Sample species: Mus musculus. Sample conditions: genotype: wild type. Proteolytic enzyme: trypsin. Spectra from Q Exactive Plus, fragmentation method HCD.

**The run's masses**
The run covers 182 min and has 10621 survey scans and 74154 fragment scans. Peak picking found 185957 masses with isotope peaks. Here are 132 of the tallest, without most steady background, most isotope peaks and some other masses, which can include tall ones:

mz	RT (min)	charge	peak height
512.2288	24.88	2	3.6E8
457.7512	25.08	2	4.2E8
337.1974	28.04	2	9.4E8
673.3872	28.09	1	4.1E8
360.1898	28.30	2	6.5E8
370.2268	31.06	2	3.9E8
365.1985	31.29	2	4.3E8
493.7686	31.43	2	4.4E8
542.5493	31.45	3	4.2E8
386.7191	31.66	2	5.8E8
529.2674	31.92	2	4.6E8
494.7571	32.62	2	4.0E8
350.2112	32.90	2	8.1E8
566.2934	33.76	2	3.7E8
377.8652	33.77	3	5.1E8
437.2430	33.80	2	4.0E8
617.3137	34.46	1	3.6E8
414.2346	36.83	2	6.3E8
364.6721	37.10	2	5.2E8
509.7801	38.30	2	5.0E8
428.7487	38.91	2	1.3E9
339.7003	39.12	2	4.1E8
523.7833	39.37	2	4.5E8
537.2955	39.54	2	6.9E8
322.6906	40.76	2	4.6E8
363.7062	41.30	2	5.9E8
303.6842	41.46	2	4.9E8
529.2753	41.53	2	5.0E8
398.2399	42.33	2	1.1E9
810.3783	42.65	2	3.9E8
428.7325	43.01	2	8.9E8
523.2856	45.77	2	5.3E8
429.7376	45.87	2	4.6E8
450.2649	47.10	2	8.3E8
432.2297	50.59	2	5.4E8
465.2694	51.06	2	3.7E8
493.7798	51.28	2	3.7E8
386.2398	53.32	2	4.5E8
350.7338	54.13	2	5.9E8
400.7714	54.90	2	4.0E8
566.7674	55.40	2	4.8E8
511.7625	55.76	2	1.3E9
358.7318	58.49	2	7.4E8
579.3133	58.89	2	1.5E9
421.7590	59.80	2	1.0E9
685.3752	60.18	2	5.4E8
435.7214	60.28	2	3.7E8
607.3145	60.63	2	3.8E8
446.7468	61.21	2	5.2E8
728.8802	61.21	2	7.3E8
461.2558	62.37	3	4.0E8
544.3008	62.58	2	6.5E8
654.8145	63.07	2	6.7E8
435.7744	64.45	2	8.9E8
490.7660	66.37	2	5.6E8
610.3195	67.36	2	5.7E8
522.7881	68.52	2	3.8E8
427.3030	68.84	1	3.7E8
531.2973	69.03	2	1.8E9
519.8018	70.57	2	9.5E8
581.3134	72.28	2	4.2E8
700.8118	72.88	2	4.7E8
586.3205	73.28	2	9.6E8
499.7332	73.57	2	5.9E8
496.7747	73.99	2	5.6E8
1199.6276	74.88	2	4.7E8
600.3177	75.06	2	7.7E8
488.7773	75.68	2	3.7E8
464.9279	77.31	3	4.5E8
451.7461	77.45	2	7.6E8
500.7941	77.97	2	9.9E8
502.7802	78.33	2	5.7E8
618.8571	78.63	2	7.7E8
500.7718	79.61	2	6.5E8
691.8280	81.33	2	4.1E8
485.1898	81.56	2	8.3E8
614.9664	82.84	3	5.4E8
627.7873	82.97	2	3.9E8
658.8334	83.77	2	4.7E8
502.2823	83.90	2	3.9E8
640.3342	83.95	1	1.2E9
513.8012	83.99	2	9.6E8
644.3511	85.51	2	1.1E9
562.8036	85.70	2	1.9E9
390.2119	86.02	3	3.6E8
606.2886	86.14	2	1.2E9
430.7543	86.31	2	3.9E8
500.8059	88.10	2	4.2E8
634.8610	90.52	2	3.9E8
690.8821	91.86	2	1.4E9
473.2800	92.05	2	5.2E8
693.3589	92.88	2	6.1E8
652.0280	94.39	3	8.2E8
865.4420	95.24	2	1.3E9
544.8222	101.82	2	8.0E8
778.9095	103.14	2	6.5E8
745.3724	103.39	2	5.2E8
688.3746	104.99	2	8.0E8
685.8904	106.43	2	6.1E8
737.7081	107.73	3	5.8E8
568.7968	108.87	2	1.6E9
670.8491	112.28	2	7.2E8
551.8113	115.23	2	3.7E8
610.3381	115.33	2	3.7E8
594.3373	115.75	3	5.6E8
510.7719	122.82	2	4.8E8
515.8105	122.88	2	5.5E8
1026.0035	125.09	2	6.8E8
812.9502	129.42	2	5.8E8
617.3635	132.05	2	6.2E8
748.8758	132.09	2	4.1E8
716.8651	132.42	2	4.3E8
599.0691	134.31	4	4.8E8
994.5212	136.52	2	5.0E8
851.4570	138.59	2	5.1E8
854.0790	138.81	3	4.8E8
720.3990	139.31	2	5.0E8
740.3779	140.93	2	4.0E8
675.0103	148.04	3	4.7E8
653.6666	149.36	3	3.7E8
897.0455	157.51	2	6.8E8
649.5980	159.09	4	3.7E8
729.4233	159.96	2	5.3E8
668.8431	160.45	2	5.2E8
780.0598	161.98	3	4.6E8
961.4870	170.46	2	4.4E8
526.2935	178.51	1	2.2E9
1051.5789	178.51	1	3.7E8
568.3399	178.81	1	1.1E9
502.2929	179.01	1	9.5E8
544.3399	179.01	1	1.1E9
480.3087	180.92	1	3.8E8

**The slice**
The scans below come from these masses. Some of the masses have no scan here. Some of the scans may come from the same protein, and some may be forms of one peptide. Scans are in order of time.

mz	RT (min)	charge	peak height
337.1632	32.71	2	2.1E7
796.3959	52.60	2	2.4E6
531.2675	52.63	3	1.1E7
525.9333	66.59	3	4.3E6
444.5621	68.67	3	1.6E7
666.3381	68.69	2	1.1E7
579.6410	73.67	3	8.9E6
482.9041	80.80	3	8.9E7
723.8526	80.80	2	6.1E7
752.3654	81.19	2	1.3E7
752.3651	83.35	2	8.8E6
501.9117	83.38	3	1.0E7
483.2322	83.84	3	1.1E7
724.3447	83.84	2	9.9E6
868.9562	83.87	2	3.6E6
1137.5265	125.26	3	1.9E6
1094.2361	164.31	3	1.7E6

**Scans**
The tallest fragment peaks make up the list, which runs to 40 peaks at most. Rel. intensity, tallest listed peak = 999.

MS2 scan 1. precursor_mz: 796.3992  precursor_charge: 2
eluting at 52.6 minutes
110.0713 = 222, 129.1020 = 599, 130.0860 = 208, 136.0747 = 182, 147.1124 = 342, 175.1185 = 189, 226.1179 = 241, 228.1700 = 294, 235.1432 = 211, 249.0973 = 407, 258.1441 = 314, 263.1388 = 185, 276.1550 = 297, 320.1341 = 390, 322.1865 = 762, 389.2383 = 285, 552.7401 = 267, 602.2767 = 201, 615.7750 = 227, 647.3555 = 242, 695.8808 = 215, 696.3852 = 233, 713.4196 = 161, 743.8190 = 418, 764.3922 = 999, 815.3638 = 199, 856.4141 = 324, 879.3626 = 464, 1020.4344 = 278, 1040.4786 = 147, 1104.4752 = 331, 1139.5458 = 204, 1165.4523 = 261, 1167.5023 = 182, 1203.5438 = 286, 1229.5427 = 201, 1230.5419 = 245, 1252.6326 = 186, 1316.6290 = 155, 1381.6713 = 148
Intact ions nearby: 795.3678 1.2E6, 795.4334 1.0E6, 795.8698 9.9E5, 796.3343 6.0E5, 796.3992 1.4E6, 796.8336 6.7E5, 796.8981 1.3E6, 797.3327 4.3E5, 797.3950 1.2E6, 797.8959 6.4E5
Fragment annotation:
y1 +K	147.1124
y2 +E	276.1550
y3 +I	389.2383
y6 +PQV	713.4196
b7	879.3626
b9 +PQ	1104.4752
b9++	552.7401
b10 +V	1203.5438
b10++	602.2767
b11 +I	1316.6290
y1-H2O	129.1020
y1-NH3	130.0860
y2-H2O	258.1441
y6-NH3	696.3852
b7-CH4SO	815.3638
b9-CH4SO	1040.4786
b10-CH4SO	1139.5458
b11-CH4SO	1252.6326
b12-CH4SO	1381.6713
p-CH4SO++	764.3922
imm Y	136.0747
Interpretation: RYGPM(ox)EEPQVIEK
Confidence: fairly confident, 90%
Other contenders: none in contention
From: Phospholipid hydroperoxide glutathione peroxidase GPX4 (Gpx4, O70325)

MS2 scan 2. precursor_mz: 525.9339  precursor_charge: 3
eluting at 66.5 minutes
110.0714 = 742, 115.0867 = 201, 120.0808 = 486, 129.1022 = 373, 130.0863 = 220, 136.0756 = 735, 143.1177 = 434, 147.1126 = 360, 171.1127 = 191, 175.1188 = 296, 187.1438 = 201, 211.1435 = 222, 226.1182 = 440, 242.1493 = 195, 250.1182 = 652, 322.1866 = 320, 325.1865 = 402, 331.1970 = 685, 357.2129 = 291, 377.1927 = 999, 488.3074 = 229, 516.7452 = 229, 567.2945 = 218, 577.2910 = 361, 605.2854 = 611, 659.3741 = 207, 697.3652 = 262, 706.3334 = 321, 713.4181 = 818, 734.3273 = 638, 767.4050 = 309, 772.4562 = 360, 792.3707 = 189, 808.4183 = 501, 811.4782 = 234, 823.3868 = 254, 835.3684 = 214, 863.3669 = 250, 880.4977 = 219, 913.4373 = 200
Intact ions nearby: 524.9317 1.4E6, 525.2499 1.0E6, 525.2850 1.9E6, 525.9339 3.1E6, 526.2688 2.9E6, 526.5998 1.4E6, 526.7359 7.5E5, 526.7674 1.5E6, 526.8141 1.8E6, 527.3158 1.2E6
Against scan 1, this peptide measures about 16.00 Da lighter. Recurring here: scan 1's y1 and y6. Shifted by that mass: scan 1's b7 to 863.3669.
Fragment annotation:
y1 +K	147.1126
y4 +VIE	488.3074
y6 +PQ	713.4181
y6++	357.2129
b3 +RYG	377.1927
b5 +PM	605.2854
b6 +E	734.3273
b7 +E	863.3669
y1-H2O	129.1022
y1-NH3	130.0863
b12-H2O++	706.3334
a5	577.2910
internal PQV	325.1865
imm Y	136.0756
Interpretation: RYGPMEEPQVIEK
Confidence: confident, 99%
Other contenders: none in contention
From: Phospholipid hydroperoxide glutathione peroxidase GPX4 (Gpx4, O70325)

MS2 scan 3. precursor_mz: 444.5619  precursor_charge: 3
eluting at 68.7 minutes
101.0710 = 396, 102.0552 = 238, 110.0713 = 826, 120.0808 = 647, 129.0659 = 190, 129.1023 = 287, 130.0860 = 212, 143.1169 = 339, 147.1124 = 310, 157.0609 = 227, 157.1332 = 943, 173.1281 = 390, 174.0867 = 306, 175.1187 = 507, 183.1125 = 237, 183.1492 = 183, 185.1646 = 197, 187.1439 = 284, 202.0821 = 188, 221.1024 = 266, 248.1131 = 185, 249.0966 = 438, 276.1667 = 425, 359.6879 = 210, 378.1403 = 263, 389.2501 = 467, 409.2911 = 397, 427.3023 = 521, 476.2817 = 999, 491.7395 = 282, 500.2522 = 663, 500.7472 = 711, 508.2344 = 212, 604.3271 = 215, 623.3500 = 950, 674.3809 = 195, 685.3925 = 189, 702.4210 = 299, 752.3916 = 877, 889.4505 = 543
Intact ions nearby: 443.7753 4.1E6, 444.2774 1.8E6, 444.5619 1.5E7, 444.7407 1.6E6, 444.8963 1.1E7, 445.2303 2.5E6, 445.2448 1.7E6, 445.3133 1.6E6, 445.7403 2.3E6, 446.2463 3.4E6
Fragment annotation:
y1 +R	175.1187
y2 +T	276.1667
y3 +L	389.2501
y4 +S	476.2817
y5 +F	623.3500
y6 +E	752.3916
y7 +H	889.4505
b2 +NS	202.0821
y8-H2O++	500.2522
y8-NH3++	500.7472
a2	174.0867
imm Q	101.0710
imm E	102.0552
imm H	110.0713
imm F	120.0808
Interpretation: NSIQHEFSLTR
Confidence: confident, 99%
Other contenders: none in contention
From: Thy-1 membrane glycoprotein (Thy1, P01831)

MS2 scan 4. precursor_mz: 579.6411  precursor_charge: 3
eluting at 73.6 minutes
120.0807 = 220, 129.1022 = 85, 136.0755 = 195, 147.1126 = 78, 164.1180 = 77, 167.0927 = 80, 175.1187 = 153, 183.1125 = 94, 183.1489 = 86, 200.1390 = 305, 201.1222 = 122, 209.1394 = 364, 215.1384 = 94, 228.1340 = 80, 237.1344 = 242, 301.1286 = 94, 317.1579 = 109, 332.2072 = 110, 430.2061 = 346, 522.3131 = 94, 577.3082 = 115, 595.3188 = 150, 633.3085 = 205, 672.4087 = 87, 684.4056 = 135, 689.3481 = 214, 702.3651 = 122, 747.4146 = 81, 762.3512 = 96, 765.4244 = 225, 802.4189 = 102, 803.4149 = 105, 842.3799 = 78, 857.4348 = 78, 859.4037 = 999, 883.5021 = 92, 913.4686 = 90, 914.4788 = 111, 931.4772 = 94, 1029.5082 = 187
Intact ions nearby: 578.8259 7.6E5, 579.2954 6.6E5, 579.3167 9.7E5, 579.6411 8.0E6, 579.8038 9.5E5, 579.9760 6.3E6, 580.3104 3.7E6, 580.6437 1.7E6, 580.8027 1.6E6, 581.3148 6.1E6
Fragment annotation:
y1 +R	175.1187
y4 +H(cam)TY	633.3085
y4++	317.1579
y5 +E	762.3512
y6 +P	859.4037
y6++	430.2061
y8 +GI	1029.5082
b2 +HV	237.1344
b6	595.3188
b8 +LG	765.4244
y6-NH3	842.3799
b3-H2O	332.2072
b6-H2O	577.3082
b8-H2O	747.4146
a2	209.1394
internal LS-H2O	183.1125
internal LS	201.1222
internal TL	215.1384
imm Y	136.0755
Interpretation: HVLSGTLGIPEH(cam)TYR
Confidence: leaning, 70%
Other contenders: none in contention
From: Thy-1 membrane glycoprotein (Thy1, P01831), if the peptide is right

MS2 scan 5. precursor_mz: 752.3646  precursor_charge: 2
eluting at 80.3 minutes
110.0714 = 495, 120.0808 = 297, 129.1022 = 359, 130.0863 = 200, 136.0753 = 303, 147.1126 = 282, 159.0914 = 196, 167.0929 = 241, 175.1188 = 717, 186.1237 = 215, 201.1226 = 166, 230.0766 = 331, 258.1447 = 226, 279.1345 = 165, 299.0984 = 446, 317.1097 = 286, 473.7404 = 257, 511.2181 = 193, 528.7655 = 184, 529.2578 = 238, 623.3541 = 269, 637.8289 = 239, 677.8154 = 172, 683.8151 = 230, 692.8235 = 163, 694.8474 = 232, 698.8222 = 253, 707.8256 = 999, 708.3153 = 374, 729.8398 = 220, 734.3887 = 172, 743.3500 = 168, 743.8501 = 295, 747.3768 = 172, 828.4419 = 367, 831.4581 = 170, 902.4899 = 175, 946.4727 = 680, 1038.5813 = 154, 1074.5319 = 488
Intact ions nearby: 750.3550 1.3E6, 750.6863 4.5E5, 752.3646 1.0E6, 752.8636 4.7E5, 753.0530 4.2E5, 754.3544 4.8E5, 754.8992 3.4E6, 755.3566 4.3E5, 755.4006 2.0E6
Fragment annotation:
y1 +R	175.1188
y5	623.3541
y7 +H(cam)E	946.4727
y7++	473.7404
y8 +Q	1074.5319
y10++ +SI	637.8289
y11++ +N	694.8474
b2 +DN	230.0766
b3 +S	317.1097
y6-H2O	734.3887
y8-H2O++	528.7655
y8-NH3++	529.2578
b3-H2O	299.0984
p-H2O++	743.3500
p-NH3++	743.8501
internal SI	201.1226
imm H	110.0714
imm F	120.0808
Interpretation: DNSIQH(cam)EFSLTR
Confidence: leaning, 70%
Other contenders: none in contention
From: Thy-1 membrane glycoprotein (Thy1, P01831), if the peptide is right

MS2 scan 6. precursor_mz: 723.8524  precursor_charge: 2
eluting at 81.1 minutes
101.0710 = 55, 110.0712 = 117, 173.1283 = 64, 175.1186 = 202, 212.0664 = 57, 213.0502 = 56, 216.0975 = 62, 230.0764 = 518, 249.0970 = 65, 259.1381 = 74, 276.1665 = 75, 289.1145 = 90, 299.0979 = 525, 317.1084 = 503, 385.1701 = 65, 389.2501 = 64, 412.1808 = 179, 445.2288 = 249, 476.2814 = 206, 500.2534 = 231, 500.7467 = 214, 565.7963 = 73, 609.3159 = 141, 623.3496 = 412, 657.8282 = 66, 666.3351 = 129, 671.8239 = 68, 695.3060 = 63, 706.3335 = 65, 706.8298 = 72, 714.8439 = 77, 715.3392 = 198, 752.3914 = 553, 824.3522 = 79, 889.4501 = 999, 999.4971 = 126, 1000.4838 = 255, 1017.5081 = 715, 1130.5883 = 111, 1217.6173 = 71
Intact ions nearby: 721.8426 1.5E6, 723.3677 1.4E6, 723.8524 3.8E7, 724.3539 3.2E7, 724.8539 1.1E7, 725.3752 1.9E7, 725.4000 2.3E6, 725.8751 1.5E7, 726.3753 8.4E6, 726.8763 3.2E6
Compared with scan 3, the neutral mass is about 115.03 Da heavier. The peaks in common include scan 3's y1, y2, y3, y4, y5, y6 and y7. Moved by the same mass: scan 3's b2 to 317.1084 (b3 here).
Fragment annotation:
y1 +R	175.1186
y2 +T	276.1665
y3 +L	389.2501
y4 +S	476.2814
y5 +F	623.3496
y6 +E	752.3914
y7 +H	889.4501
y7++	445.2288
y8 +Q	1017.5081
y9 +I	1130.5883
y9++	565.7963
y10 +S	1217.6173
y10++	609.3159
y11++ +N	666.3351
b2 +DN	230.0764
b3 +S	317.1084
b6 +IQH	695.3060
b7 +E	824.3522
y2-NH3	259.1381
y8-H2O	999.4971
y8-NH3	1000.4838
y8-H2O++	500.2534
y8-NH3++	500.7467
y11-NH3++	657.8282
b2-H2O	212.0664
b2-NH3	213.0502
b3-H2O	299.0979
b4-H2O	412.1808
a3	289.1145
p-H2O++	714.8439
p-NH3++	715.3392
imm Q	101.0710
imm H	110.0712
Interpretation: DNSIQHEFSLTR
Confidence: confident, 99%
Other contenders: none in contention
From: Thy-1 membrane glycoprotein (Thy1, P01831)

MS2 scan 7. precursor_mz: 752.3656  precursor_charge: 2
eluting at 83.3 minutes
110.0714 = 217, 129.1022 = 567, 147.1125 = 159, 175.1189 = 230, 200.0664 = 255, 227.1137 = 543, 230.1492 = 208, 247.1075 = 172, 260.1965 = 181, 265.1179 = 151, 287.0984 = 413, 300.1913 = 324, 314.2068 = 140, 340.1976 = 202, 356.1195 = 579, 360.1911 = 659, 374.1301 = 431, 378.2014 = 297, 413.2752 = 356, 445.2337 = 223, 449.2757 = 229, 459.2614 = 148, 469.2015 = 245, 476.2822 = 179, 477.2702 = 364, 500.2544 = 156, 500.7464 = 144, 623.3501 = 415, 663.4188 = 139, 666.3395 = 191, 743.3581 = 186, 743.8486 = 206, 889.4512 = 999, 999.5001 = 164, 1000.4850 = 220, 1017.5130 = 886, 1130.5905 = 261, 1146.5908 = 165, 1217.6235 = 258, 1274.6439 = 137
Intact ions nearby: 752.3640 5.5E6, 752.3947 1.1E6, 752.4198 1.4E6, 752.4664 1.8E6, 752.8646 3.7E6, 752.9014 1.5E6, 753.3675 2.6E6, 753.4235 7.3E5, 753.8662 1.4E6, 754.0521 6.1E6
Compared with scan 6, the neutral mass is about 57.03 Da heavier. Shared peaks include that scan's y4, y5, y7, y7++, y8, y9, y10 and y11++. Shifted by that mass: that scan's b2 to 287.0984, b3 to 374.1301.
Fragment annotation:
y1 +R	175.1189
y4 +SLT	476.2822
y5 +F	623.3501
y7 +HE	889.4512
y7++	445.2337
y8 +Q	1017.5130
y9 +I	1130.5905
y10 +S	1217.6235
y11++ +N	666.3395
b2 +(cam)-DN	287.0984
b3 +S	374.1301
y8-H2O	999.5001
y8-NH3	1000.4850
y8-H2O++	500.2544
y8-NH3++	500.7464
b3-H2O	356.1195
b4-H2O	469.2015
p-H2O++	743.3581
p-NH3++	743.8486
imm H	110.0714
Interpretation: (cam)-DNSIQHEFSLTR
Confidence: fairly confident, 85%
Other contenders: none in contention
From: Thy-1 membrane glycoprotein (Thy1, P01831)

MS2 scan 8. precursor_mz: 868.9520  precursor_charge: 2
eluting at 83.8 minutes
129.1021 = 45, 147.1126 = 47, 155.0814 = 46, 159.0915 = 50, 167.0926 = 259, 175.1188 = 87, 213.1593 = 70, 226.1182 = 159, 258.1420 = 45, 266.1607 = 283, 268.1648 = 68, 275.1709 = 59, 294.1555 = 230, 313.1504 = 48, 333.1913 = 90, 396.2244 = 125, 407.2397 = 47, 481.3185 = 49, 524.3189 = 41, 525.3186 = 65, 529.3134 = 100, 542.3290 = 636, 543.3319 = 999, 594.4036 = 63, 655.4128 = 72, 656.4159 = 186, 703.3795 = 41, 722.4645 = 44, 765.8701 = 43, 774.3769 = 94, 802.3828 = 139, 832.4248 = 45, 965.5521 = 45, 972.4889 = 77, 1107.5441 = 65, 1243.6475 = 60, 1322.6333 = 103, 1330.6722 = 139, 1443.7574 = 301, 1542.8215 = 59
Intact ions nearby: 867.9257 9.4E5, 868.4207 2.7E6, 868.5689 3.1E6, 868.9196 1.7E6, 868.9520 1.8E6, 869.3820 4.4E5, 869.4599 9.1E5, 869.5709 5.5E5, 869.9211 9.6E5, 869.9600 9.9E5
Fragment annotation:
y1 +R	175.1188
y6	802.3828
y8 +GI	972.4889
y11 +GTL	1243.6475
y12 +S	1330.6722
y13 +L	1443.7574
y14 +V	1542.8215
b2 +(cam)-HV	294.1555
b3 +L	407.2397
a1	167.0926
a2	266.1607
internal LSG	258.1420
internal GIP	268.1648
Interpretation: (cam)-HVLSGTLGIPEHTYR
Confidence: tentative, 55%
Other contenders: H(cam)VLSGTLGIPEHTYR (doubtful, 35%)
Same sequence; the site is what is uncertain.
From: Thy-1 membrane glycoprotein (Thy1, P01831)

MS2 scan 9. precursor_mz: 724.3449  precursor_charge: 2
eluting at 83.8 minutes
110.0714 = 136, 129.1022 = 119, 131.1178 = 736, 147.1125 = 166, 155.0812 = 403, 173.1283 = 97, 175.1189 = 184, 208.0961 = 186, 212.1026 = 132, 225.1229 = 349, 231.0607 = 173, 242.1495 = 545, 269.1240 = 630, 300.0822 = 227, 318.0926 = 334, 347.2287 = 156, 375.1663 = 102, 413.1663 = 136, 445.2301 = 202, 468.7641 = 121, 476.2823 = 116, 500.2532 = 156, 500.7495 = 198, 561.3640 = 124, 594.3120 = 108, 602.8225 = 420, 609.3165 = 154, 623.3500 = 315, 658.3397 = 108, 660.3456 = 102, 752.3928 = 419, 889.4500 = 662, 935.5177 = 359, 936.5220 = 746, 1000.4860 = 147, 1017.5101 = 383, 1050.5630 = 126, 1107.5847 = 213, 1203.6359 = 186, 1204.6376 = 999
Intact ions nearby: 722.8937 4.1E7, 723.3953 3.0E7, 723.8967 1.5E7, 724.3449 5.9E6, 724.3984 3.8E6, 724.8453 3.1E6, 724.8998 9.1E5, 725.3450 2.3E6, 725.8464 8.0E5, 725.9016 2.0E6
Relative to scan 6, the neutral mass is about 0.99 Da heavier. The peaks in common include that scan's y1, y4, y5, y6, y7, y7++, y8 and y10++. Moved by the same mass: scan 6's b2 to 231.0607, b3 to 318.0926.
Fragment annotation:
y1 +R	175.1189
y4 +SLT	476.2823
y5 +F	623.3500
y6 +E	752.3928
y7 +H	889.4500
y7++	445.2301
y8 +Q	1017.5101
y10++ +SI	609.3165
b2 +DN(deam)	231.0607
b3 +S	318.0926
y8-NH3	1000.4860
y8-H2O++	500.2532
y8-NH3++	500.7495
b3-H2O	300.0822
imm H	110.0714
Interpretation: DN(deam)SIQHEFSLTR
Confidence: confident, 98%
Other contenders: none in contention
From: Thy-1 membrane glycoprotein (Thy1, P01831)

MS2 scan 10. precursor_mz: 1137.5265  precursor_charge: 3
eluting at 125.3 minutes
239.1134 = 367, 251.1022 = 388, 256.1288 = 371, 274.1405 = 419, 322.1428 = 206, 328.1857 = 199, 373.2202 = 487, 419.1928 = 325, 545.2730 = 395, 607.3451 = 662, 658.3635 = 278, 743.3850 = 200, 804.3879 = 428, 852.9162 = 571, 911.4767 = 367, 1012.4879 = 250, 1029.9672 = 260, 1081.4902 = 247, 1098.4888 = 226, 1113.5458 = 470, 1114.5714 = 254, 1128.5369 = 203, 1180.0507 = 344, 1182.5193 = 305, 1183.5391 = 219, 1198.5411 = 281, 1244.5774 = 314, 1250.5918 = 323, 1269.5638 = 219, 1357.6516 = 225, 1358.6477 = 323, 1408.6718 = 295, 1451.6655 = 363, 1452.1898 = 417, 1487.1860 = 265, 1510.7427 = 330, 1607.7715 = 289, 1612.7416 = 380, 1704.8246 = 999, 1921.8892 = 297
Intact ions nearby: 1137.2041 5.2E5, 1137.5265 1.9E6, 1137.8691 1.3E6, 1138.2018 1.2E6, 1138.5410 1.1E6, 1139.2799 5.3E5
Fragment annotation: nothing assigned
Interpretation: no reliable match

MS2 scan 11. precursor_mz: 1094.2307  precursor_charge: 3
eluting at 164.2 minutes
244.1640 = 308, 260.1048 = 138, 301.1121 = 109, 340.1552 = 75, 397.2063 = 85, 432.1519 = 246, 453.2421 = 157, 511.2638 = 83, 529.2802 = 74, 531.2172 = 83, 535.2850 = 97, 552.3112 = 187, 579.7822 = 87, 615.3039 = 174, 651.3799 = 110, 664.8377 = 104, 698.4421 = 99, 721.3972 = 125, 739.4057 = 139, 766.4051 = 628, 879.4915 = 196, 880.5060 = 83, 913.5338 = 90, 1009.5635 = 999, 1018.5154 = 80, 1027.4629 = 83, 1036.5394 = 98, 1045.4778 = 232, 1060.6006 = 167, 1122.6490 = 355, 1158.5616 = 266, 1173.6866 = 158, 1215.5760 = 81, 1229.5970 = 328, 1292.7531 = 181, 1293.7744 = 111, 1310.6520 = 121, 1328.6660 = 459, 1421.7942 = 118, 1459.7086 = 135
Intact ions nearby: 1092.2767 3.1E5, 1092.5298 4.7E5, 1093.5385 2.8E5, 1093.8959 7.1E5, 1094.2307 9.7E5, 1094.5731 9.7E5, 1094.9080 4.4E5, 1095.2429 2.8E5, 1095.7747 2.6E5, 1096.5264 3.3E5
Fragment annotation: nothing assigned
Interpretation: not identified

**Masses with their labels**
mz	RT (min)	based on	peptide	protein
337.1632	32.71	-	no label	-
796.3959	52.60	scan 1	RYGPM(ox)EEPQVIEK	Gpx4
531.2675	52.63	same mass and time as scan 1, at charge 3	RYGPM(ox)EEPQVIEK	Gpx4
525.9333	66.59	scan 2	RYGPMEEPQVIEK	Gpx4
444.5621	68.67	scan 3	NSIQHEFSLTR	Thy1
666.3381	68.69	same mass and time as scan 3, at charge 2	NSIQHEFSLTR	Thy1
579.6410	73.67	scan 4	HVLSGTLGIPEH(cam)TYR (uncertain)	Thy1, if the peptide is right
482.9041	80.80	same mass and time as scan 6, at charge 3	DNSIQHEFSLTR	Thy1
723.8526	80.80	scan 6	DNSIQHEFSLTR	Thy1
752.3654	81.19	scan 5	DNSIQH(cam)EFSLTR (uncertain)	Thy1, if the peptide is right
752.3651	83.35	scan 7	(cam)-DNSIQHEFSLTR	Thy1
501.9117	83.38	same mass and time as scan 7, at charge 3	(cam)-DNSIQHEFSLTR	Thy1
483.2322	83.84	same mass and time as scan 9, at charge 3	DN(deam)SIQHEFSLTR	Thy1
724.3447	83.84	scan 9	DN(deam)SIQHEFSLTR	Thy1
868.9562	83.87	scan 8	(cam)-HVLSGTLGIPEHTYR (site uncertain)	Thy1
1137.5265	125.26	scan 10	no label	-
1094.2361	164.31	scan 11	no label	-

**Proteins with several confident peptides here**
- Scans 3, 6, 7, 8 and 9: 3 peptides of Thy-1 membrane glycoprotein (Thy1, P01831). These scans cover residues 46-57 and 62-76 of its 162 residues. Scans 4 and 5 may belong here too.